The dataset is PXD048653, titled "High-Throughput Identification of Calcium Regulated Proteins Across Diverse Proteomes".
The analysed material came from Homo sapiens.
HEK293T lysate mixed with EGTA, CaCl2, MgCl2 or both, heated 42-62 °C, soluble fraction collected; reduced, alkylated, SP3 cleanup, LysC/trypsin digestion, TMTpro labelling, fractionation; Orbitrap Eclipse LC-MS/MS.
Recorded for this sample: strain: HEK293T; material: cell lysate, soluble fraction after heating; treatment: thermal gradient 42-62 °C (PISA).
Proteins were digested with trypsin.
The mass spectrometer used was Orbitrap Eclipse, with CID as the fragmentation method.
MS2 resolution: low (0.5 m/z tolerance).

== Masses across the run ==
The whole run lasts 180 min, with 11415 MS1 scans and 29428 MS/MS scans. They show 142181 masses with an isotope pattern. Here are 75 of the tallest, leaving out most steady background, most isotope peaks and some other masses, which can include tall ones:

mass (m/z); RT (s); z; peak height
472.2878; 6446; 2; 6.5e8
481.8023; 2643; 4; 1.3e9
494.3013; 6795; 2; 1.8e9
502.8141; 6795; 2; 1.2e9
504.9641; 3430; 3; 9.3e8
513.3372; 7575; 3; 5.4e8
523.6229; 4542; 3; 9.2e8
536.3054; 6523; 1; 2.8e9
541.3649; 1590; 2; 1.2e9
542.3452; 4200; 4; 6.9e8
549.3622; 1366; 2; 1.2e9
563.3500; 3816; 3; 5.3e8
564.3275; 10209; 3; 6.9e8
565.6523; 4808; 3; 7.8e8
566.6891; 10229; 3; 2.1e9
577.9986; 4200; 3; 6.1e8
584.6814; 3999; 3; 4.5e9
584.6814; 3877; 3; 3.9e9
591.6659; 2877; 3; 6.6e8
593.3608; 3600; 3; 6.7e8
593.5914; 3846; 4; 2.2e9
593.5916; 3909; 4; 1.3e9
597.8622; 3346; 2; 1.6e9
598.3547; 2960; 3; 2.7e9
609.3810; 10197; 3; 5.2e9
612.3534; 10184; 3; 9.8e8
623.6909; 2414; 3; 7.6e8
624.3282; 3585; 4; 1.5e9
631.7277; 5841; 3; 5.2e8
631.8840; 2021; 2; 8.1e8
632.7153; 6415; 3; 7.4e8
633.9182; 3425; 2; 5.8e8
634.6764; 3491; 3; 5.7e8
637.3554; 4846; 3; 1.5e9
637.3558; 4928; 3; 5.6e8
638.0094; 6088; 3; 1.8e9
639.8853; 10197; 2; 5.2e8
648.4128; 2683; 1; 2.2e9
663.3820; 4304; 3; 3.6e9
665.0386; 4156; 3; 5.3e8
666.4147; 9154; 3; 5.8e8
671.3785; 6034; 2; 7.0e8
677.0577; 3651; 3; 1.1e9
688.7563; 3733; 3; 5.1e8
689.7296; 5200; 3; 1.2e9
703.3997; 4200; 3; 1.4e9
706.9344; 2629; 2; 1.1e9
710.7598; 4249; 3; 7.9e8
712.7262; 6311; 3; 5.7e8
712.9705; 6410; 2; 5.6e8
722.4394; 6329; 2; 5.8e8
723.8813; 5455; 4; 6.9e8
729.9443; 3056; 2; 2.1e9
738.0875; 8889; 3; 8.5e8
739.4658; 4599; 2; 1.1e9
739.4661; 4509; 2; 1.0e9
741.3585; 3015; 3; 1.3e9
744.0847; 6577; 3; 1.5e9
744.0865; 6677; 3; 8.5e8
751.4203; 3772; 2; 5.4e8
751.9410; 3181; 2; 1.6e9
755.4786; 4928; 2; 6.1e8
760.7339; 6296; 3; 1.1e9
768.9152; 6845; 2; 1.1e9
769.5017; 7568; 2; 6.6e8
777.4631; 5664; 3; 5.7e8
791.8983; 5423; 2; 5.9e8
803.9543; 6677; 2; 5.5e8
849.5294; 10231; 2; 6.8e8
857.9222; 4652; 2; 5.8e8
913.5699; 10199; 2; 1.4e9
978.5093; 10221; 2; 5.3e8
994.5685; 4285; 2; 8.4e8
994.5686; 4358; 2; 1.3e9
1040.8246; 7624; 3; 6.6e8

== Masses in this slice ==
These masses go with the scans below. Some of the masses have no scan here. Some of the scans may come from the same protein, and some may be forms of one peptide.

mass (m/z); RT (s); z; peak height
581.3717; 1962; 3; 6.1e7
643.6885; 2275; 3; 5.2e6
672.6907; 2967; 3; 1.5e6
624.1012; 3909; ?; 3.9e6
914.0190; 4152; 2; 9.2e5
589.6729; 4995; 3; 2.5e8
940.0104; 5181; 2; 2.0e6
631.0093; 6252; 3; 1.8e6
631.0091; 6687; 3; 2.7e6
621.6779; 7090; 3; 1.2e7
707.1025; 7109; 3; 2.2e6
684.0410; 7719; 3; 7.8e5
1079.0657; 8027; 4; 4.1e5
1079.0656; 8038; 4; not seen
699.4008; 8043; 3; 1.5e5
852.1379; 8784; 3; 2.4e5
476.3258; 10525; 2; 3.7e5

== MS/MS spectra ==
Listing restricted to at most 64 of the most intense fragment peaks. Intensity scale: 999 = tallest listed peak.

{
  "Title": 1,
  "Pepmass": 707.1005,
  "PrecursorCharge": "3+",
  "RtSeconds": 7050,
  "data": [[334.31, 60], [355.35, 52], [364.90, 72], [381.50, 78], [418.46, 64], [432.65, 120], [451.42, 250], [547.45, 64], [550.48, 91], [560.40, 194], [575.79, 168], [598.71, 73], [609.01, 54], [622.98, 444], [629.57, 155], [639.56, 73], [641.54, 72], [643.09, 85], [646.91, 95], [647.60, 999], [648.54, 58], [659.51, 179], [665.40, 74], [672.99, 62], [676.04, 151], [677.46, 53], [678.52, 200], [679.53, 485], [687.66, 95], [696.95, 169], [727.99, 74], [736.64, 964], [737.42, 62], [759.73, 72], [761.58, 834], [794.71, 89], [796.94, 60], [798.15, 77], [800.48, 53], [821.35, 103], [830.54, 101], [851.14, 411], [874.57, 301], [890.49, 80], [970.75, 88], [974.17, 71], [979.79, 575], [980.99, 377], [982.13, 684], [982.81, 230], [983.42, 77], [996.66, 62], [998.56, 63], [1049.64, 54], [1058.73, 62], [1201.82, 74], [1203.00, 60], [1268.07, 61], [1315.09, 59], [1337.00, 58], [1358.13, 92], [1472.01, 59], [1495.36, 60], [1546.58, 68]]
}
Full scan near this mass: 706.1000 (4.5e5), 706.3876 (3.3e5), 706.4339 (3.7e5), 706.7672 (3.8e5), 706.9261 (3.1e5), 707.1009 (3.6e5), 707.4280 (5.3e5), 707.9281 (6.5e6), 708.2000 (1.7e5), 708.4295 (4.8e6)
Identified fragments: none
Top hit: unassigned

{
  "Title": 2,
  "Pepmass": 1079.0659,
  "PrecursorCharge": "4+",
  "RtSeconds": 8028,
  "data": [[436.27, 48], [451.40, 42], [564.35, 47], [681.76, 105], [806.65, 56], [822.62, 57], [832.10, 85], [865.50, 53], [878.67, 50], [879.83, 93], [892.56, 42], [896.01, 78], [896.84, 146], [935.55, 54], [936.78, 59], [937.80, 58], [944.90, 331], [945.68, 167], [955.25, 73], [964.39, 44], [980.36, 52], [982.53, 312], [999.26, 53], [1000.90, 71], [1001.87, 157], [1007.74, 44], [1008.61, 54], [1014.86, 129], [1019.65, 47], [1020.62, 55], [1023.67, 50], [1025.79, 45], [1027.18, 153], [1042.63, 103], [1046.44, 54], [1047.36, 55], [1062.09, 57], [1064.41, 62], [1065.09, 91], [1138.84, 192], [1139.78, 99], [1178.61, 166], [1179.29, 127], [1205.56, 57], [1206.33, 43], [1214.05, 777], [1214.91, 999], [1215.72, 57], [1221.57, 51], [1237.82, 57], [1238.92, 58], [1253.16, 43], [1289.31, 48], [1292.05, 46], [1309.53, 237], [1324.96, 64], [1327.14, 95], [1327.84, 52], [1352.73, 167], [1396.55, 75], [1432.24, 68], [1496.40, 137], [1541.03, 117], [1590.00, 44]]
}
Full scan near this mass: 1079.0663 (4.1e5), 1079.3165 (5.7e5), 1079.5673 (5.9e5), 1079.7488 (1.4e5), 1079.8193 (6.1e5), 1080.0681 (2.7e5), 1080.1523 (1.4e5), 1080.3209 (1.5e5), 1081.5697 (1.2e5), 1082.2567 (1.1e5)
Identified fragments:
822.62 y4
1023.67 y6
1138.84 y7
1237.82 y8
1327.14 y23++
681.76 b9++
944.90 b14++ or y15++
1214.05 y21++ or b20++
1139.78 y7 13C
Top hit: (+304.21)-RLEDSSQQLGDQEPLGSPLAPGPLAQSVDSNK(+304.21)EEL
Certainty: 90%
Lower-ranked matches: none in contention
From: FAD-dependent oxidoreductase domain-containing protein 2 (FOXRED2, Q8IWF2)

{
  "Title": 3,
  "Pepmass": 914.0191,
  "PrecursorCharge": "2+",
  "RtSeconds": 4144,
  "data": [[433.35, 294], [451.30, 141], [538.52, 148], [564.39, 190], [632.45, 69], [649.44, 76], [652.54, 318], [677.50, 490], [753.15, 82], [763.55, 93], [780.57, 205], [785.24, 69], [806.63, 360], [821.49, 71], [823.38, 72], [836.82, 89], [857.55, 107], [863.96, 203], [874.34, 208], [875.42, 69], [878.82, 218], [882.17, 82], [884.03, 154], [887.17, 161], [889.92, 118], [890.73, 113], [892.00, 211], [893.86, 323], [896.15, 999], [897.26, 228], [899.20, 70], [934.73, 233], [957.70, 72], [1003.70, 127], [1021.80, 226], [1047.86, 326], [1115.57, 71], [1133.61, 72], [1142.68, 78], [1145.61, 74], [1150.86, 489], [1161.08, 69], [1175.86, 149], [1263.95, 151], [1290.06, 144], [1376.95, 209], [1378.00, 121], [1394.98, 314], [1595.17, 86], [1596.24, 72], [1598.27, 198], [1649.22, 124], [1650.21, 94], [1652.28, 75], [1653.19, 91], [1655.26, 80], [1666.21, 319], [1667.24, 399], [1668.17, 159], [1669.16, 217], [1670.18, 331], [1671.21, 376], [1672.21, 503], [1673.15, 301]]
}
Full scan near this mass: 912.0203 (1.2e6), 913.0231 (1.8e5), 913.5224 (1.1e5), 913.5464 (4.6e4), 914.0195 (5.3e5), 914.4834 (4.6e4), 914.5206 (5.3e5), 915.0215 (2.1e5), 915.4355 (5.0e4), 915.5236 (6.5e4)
Identified fragments:
538.52 y2
652.54 y3
780.57 y4
893.86 y5
1021.80 y6
1150.86 y7
1263.95 y8
632.45 y8++
1394.98 y9
433.35 b1
564.39 b2
677.50 b3
806.63 b4
934.73 b5
1047.86 b6
1175.86 b7
1376.95 b9
763.55 y4-NH3
1003.70 y6-H2O
1378.00 b9 13C
Top hit: (+304.21)-QMIEQLQNSK(+304.21)
Certainty: 99%
Lower-ranked matches: none in contention
From: Tuftelin (TUFT1, Q9NNX1)

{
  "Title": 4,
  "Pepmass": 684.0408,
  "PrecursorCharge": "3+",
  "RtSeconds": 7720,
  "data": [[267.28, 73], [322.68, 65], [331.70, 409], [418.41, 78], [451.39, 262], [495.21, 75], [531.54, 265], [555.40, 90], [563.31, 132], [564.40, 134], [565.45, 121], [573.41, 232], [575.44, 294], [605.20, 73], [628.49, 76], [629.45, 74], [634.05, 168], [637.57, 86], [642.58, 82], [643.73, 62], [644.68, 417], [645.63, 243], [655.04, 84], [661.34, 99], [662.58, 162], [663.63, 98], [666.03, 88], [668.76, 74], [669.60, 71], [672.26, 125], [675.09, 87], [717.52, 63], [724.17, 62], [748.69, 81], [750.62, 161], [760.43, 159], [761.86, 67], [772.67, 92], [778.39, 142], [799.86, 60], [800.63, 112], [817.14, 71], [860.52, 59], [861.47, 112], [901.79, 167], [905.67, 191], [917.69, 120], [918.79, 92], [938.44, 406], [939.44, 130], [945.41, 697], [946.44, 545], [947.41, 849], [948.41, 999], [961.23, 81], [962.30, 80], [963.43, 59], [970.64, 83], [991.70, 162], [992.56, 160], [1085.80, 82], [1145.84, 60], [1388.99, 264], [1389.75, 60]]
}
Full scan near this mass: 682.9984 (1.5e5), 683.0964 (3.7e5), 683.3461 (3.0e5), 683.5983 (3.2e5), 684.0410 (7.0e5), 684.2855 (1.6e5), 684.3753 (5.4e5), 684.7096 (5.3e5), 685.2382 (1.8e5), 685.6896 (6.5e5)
Identified fragments:
267.28 y4++
662.58 y5
575.44 y9++
817.14 y13++
418.41 b1
531.54 b2
644.68 b3
772.67 b4
901.79 b5
637.57 b8++
1388.99 b9
860.52 b12++
938.44 b13++
628.49 b8-H2O++
750.62 b10-H2O++
760.43 y12++ or y6-NH3
Top hit: (+304.21)-LLIQESVWDEAMRR
Certainty: 99%
Lower-ranked matches: none in contention
From: Aldehyde dehydrogenase family 16 member A1 (ALDH16A1, Q8IZ83)

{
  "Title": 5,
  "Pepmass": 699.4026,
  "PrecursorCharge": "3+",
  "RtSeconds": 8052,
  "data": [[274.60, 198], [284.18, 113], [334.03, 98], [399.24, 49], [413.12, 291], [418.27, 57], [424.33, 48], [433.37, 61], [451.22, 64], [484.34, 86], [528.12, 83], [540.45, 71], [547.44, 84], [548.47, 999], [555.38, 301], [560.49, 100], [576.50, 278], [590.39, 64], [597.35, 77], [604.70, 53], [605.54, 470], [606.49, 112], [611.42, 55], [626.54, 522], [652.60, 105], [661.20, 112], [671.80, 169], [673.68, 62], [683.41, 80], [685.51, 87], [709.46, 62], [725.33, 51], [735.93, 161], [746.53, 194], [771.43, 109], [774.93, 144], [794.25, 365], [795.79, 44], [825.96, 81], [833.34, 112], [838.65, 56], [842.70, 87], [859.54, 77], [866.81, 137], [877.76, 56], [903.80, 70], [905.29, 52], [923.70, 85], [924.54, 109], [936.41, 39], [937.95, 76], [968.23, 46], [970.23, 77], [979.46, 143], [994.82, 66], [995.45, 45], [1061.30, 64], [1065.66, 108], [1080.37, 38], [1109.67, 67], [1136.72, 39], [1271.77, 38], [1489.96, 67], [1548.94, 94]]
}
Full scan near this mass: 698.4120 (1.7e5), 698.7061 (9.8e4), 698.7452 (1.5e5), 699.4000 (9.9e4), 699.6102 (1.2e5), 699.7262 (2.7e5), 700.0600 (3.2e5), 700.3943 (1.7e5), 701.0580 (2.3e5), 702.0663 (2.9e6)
Identified fragments:
451.22 y1
548.47 y2
605.54 y3
671.80 y11++
735.93 y12++
771.43 y13++
842.70 y15++
284.18 b3
413.12 b4
484.34 b5
555.38 b6
576.50 b12++
661.20 b14++
746.53 b16++
1548.94 b17
774.93 b17++
433.37 y1-H2O
652.60 b14-H2O++
606.49 y3 13C
Top hit: (+42.01)-AAVEAAAEPVTVVAAVGPK(+304.21)
Certainty: 99%
Lower-ranked matches: none in contention
From: RUN domain-containing protein 1 (RUNDC1, Q96C34)

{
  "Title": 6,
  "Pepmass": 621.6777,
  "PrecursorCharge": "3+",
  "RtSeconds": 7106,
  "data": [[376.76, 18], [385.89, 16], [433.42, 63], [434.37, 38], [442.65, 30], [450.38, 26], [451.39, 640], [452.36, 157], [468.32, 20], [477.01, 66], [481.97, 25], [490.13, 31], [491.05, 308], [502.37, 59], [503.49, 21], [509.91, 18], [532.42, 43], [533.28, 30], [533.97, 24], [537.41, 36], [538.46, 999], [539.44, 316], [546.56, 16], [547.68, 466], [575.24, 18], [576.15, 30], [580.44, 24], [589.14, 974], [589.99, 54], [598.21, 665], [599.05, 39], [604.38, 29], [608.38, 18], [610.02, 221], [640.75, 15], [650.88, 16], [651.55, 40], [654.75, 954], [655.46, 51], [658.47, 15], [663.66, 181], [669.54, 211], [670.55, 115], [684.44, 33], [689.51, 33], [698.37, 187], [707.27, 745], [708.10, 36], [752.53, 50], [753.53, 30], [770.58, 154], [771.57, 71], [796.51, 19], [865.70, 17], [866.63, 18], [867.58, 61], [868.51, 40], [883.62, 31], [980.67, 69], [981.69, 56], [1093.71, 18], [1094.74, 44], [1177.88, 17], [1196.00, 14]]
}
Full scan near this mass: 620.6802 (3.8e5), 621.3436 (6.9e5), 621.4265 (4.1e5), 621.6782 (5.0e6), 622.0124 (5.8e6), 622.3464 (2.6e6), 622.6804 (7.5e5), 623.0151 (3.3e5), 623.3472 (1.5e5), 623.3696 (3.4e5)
Identified fragments:
451.39 y1
538.46 y2
669.54 y3
770.58 y4
883.62 y5
796.51 b4
867.58 b5
980.67 b6
491.05 b6++
1093.71 b7
547.68 b7++
598.21 b8++
663.66 b9++
707.27 b10++
651.55 y3-H2O
752.53 y4-H2O
481.97 b6-H2O++
589.14 b8-H2O++
654.75 b9-H2O++
452.36 y1 13C
539.44 y2 13C
670.55 y3 13C
771.57 y4 13C
868.51 b5 13C
Top hit: (+304.21)-GW(+3.99)DEALLTMSK(+304.21)
Certainty: 80%
Lower-ranked matches: none in contention
From: Peptidyl-prolyl cis-trans isomerase FKBP3 (FKBP3, Q00688), if the peptide is right

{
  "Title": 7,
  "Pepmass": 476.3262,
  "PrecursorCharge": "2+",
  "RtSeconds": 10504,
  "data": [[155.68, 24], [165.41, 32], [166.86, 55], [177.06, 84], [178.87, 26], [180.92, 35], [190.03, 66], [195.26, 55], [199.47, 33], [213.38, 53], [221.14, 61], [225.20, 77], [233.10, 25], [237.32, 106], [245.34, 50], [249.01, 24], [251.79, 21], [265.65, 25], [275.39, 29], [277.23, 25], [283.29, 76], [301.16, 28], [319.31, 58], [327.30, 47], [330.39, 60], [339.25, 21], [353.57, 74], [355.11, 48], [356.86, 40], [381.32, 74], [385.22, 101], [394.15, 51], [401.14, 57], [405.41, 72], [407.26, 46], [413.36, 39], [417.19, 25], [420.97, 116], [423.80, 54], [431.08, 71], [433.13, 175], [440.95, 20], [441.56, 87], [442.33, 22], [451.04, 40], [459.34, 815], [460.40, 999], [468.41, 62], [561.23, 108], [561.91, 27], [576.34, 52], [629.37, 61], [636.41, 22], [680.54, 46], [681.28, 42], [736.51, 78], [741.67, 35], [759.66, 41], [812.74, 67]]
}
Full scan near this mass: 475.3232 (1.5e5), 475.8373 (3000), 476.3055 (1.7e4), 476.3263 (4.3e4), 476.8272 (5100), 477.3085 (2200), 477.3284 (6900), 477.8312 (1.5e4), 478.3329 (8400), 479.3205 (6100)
Identified fragments: none
Top hit: unidentified

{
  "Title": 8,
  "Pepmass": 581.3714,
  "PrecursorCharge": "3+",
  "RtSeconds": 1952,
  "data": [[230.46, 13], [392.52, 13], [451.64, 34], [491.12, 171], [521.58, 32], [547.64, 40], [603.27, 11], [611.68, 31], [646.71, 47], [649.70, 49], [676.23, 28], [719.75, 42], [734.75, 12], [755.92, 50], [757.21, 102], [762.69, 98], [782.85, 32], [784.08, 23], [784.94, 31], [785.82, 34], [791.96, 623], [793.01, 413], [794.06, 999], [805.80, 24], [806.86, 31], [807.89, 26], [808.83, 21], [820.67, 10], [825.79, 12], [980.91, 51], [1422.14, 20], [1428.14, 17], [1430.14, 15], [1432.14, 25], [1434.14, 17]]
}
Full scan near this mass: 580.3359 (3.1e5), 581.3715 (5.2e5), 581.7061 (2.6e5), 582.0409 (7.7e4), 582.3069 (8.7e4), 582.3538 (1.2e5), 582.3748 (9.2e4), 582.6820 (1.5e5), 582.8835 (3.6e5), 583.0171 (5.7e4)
Identified fragments:
451.64 y1
980.91 y3
491.12 y3++
547.64 y4++
611.68 y5++
676.23 y6++
392.52 b1
521.58 b2
649.70 b3
762.69 b4
646.71 b6++
Top hit: (+304.21)-SEQLPK(+304.21)K(+304.21)
Certainty: 90%
Lower-ranked matches: none in contention
From: Peptidyl-prolyl cis-trans isomerase FKBP3 (FKBP3, Q00688)

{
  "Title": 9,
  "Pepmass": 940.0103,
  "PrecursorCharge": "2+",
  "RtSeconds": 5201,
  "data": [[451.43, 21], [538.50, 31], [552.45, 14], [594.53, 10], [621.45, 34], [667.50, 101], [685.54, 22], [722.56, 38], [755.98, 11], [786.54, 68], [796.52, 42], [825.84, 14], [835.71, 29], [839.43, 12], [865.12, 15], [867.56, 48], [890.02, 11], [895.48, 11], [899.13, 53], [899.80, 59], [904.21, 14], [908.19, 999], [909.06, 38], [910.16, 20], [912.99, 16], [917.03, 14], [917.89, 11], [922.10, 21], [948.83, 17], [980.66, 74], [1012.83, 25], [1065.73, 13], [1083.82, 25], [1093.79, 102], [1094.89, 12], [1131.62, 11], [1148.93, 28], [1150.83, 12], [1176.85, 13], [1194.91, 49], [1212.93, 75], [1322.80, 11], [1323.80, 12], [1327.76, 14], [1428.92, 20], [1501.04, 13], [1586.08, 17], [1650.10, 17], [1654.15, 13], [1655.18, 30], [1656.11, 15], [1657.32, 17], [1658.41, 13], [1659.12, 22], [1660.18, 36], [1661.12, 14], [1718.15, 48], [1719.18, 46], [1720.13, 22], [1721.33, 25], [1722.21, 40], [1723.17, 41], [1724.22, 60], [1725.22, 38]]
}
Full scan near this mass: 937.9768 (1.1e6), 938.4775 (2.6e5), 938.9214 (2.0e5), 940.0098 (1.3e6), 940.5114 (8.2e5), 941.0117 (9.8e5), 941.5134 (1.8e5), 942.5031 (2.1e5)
Identified fragments:
451.43 y1
538.50 y2
685.54 y3
786.54 y4
899.80 y5
1012.83 y6
1083.82 y7
1212.93 y8
667.50 b3
796.52 b4
867.56 b5
980.66 b6
1093.79 b7
1094.89 b7 13C
Top hit: (+304.21)-GW(+3.99)DEALLTM(+15.99)SK(+304.21)
Certainty: 90%
Lower-ranked matches: none in contention
From: Peptidyl-prolyl cis-trans isomerase FKBP3 (FKBP3, Q00688)

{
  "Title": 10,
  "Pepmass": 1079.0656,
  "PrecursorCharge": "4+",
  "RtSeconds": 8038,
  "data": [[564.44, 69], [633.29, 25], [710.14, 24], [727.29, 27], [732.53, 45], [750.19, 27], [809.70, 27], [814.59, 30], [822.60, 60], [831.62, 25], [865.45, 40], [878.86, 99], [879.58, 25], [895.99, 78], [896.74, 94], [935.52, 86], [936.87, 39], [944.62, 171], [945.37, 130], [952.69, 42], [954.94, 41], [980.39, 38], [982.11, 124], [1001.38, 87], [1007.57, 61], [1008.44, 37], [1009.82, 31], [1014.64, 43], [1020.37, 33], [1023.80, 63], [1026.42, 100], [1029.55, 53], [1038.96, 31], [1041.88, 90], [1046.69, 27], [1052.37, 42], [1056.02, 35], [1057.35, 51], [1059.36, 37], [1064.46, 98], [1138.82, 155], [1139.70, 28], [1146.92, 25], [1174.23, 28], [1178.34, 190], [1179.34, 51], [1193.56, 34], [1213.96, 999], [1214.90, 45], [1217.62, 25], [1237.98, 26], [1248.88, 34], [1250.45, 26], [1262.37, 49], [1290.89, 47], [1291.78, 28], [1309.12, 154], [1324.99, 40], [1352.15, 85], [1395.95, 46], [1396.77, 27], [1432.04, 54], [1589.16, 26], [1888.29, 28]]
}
Same precursor as scan 2 and at about the same time. Shared peaks include scan 2's y4, y6, y7 and y8.
Identified fragments:
822.60 y4
936.87 y5
1023.80 y6
1138.82 y7
1237.98 y8
1324.99 y9
727.29 y10++
980.39 y16++
1248.88 b8
710.14 b10++
831.62 b12++
1001.38 b15++
1178.34 b19++
1290.89 b22++
1395.95 b24++
1309.12 b32+++
1352.15 b33+++
1064.46 b17-H2O++
944.62 b14++ or y15++
1213.96 y21++ or b20++
1139.70 y7 13C
Top hit: (+304.21)-RLEDSSQQLGDQEPLGSPLAPGPLAQSVDSNK(+304.21)EEL
Certainty: 99%
Lower-ranked matches: none in contention
From: FAD-dependent oxidoreductase domain-containing protein 2 (FOXRED2, Q8IWF2)

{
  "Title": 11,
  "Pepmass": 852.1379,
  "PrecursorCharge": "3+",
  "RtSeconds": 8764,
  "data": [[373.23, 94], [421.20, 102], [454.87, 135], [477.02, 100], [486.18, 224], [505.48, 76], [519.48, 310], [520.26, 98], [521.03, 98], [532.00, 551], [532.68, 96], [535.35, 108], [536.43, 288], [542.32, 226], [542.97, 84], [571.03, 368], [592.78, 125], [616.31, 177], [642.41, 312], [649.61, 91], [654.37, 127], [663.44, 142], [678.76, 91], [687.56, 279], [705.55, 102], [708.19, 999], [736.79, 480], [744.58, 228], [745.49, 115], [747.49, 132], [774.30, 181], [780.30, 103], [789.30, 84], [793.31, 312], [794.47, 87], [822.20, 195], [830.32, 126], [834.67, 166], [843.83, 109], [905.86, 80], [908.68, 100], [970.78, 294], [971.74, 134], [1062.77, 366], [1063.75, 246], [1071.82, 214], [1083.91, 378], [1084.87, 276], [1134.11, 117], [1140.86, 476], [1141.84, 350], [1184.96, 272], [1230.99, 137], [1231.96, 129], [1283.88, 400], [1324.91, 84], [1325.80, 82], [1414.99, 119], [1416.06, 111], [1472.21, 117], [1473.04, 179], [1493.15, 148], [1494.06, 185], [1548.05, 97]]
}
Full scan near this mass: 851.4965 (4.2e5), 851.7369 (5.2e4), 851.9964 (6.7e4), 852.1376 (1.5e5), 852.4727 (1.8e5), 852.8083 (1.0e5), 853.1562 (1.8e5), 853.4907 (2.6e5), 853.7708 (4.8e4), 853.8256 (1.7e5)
Identified fragments:
535.35 y5
705.55 y7
1062.77 y10
532.00 y10++
616.31 y12++
1414.99 y14
708.19 y14++
736.79 y15++
793.31 y16++
905.86 y18++
519.48 b2
744.58 b5
970.78 b7
1083.91 b8
1140.86 b9
571.03 b9++
1324.91 b11
1493.15 b13
1134.11 b20++
687.56 b4 or y7-H2O
745.49 b5 13C
971.74 b7 13C
1063.75 y10 13C
1084.87 b8 13C
1141.84 b9 13C
1325.80 b11 13C
1416.06 y14 13C
Top hit: (+304.21)-TLPAGPEIGPSPAPPYGLFVGGR
Certainty: 99%
Lower-ranked matches: none in contention
From: Aldehyde dehydrogenase family 16 member A1 (ALDH16A1, Q8IZ83)

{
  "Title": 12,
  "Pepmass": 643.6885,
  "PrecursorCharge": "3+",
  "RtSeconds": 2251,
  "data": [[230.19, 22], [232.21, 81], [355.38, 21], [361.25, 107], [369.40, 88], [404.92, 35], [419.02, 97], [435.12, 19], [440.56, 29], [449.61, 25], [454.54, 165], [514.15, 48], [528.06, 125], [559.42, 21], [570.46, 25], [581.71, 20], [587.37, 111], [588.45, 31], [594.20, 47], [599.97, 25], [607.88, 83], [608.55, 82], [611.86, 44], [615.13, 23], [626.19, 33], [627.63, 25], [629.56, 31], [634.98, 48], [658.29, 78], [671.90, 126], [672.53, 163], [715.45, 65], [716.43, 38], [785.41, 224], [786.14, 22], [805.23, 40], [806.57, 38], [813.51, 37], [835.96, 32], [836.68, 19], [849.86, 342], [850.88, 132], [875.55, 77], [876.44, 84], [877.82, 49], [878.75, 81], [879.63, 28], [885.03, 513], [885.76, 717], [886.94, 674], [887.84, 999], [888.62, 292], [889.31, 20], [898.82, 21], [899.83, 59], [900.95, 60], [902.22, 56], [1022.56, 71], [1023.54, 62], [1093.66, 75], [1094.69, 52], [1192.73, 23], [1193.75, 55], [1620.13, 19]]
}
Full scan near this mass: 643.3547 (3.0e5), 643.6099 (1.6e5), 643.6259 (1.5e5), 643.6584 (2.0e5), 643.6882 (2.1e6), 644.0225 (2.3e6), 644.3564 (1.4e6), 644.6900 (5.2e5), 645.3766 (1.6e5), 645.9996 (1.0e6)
Identified fragments:
232.21 y2
361.25 y3
587.37 y5
658.29 y6
715.45 y7
875.55 y8
1022.56 y9
1093.66 y10
1192.73 y11
369.40 b1++
836.68 b2
419.02 b2++
454.54 b3++
528.06 b4++
607.88 b5++
671.90 b7++
785.41 b9++
849.86 b10++
627.63 b6-H2O++
588.45 y5 13C
716.43 y7 13C
1094.69 y10 13C
Top hit: (+304.21)-K(+304.21)VAFC(+57.02)GAPEEGR
Certainty: 99%
Lower-ranked matches: none in contention
From: Aldehyde dehydrogenase family 16 member A1 (ALDH16A1, Q8IZ83)

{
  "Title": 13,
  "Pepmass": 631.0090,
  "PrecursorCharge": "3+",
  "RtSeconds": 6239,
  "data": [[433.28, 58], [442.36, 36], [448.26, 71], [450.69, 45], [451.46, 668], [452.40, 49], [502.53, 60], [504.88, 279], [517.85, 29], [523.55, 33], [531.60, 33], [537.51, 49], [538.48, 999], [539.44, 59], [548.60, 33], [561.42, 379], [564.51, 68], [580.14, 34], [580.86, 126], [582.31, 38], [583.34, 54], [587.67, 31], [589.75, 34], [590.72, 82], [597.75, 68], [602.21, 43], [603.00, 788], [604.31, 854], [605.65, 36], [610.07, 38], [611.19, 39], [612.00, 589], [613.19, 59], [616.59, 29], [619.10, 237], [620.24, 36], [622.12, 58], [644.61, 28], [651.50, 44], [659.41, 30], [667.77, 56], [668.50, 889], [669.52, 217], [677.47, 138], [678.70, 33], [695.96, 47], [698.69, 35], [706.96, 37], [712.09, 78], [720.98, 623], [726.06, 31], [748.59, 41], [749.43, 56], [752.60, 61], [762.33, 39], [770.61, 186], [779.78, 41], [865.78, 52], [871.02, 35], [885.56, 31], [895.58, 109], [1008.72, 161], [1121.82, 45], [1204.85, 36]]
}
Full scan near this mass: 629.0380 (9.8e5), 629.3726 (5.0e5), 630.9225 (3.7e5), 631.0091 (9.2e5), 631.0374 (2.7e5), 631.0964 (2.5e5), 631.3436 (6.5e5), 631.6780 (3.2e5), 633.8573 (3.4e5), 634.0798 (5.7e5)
Identified fragments:
451.46 y1
538.48 y2
669.52 y3
770.61 y4
442.36 y5++
895.58 b5
1008.72 b6
504.88 b6++
1121.82 b7
561.42 b7++
612.00 b8++
720.98 b10++
651.50 y3-H2O
752.60 y4-H2O
603.00 b8-H2O++
668.50 b9-H2O++
677.47 b3-H2O or b9++
452.40 y1 13C
539.44 y2 13C
Top hit: (+304.21)-GW(+31.99)DEALLTMSK(+304.21)
Certainty: 80%
Lower-ranked matches: none in contention
From: Peptidyl-prolyl cis-trans isomerase FKBP3 (FKBP3, Q00688), if the peptide is right

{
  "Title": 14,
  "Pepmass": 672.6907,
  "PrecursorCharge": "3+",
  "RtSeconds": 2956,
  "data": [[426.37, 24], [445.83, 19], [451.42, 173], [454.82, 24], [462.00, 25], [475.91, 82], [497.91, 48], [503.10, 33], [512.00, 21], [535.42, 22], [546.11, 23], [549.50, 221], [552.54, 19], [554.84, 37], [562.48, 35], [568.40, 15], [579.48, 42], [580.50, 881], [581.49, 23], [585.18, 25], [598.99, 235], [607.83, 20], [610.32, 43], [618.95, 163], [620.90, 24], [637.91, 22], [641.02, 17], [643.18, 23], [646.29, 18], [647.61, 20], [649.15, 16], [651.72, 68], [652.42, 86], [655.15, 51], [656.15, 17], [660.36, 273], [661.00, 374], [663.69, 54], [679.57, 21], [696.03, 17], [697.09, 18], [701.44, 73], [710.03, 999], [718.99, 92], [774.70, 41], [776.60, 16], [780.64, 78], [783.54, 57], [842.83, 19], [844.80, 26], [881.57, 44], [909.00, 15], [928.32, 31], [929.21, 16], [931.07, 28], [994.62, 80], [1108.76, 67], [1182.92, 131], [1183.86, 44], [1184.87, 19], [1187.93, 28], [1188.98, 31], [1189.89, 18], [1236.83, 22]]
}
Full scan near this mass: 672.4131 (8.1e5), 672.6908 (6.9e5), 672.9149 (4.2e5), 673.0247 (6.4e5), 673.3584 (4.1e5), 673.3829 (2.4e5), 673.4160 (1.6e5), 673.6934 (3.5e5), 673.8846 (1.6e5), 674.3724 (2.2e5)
Identified fragments:
451.42 y1
580.50 y2
679.57 y3
780.64 y4
512.00 y6++
652.42 b3
881.57 b5
994.62 b6
497.91 b6++
1108.76 b7
554.84 b7++
1236.83 b8
618.95 b8++
718.99 b10++
562.48 y2-H2O
660.36 b9-H2O++
710.03 b10-H2O++
581.49 y2 13C
Top hit: (+304.21)-EMSDNLNQTVEK(+304.21)
Certainty: 99%
Lower-ranked matches: none in contention
From: Tudor domain-containing protein 7 (TDRD7, Q8NHU6)

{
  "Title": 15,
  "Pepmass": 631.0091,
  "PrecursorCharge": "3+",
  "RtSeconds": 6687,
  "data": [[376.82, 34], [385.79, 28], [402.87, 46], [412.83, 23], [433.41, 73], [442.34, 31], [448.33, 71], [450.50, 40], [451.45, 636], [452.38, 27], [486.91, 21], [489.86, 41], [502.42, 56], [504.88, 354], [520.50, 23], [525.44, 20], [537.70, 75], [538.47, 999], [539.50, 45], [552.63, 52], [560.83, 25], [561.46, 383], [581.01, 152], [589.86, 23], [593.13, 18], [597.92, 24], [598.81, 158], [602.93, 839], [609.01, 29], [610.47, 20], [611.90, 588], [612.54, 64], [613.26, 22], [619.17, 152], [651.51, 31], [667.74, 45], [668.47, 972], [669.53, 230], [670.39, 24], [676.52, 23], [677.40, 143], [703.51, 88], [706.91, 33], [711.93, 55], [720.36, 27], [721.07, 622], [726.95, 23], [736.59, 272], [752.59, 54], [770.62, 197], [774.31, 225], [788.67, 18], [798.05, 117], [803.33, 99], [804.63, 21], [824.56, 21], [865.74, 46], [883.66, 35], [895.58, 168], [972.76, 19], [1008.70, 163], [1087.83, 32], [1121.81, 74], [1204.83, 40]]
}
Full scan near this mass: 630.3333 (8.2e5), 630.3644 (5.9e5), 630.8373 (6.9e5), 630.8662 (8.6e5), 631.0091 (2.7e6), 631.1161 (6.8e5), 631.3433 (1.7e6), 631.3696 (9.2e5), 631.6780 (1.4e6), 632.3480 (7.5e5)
Identified fragments:
451.45 y1
538.47 y2
669.53 y3
770.62 y4
883.66 y5
442.34 y5++
598.81 y8++
824.56 b4
895.58 b5
448.33 b5++
1008.70 b6
504.88 b6++
1121.81 b7
561.46 b7++
611.90 b8++
721.07 b10++
520.50 y2-H2O
651.51 y3-H2O
752.59 y4-H2O
602.93 b8-H2O++
668.47 b9-H2O++
677.40 b9++ or b3-H2O
452.38 y1 13C
539.50 y2 13C
670.39 y3 13C
Top hit: (+304.21)-GW(+31.99)DEALLTMSK(+304.21)
Certainty: 85%
Lower-ranked matches: none in contention
From: Peptidyl-prolyl cis-trans isomerase FKBP3 (FKBP3, Q00688)

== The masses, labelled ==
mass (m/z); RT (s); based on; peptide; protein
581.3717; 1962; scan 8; (+304.21)-SEQLPK(+304.21)K(+304.21); FKBP3
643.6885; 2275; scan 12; (+304.21)-K(+304.21)VAFC(+57.02)GAPEEGR; ALDH16A1
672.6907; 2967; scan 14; (+304.21)-EMSDNLNQTVEK(+304.21); TDRD7
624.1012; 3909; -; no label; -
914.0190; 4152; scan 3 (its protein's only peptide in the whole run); (+304.21)-QMIEQLQNSK(+304.21); TUFT1 (rests on one peptide)
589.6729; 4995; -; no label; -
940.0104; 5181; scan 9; (+304.21)-GW(+3.99)DEALLTM(+15.99)SK(+304.21); FKBP3
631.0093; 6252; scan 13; (+304.21)-GW(+31.99)DEALLTMSK(+304.21) (uncertain); FKBP3, if the peptide is right
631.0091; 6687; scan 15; (+304.21)-GW(+31.99)DEALLTMSK(+304.21); FKBP3
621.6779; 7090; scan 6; (+304.21)-GW(+3.99)DEALLTMSK(+304.21) (uncertain); FKBP3, if the peptide is right
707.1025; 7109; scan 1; no label; -
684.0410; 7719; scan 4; (+304.21)-LLIQESVWDEAMRR; ALDH16A1
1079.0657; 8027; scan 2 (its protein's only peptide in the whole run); (+304.21)-RLEDSSQQLGDQEPLGSPLAPGPLAQSVDSNK(+304.21)EEL; FOXRED2 (rests on one peptide)
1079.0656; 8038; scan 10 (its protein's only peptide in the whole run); (+304.21)-RLEDSSQQLGDQEPLGSPLAPGPLAQSVDSNK(+304.21)EEL; FOXRED2 (rests on one peptide)
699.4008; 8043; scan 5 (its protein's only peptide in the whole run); (+42.01)-AAVEAAAEPVTVVAAVGPK(+304.21); RUNDC1 (rests on one peptide)
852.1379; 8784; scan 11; (+304.21)-TLPAGPEIGPSPAPPYGLFVGGR; ALDH16A1
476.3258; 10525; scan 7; no label; -

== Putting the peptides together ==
- Scans 4, 11 and 12: 3 peptides of Aldehyde dehydrogenase family 16 member A1 (ALDH16A1, Q8IZ83). These scans cover residues 245-256, 309-322 and 513-535 of its 802 residues.
- Scans 8, 9 and 15: 2 peptides of Peptidyl-prolyl cis-trans isomerase FKBP3 (FKBP3, Q00688). These scans cover residues 17-23 and 174-184 of its 224 residues. Scans 6 and 13 may belong here too.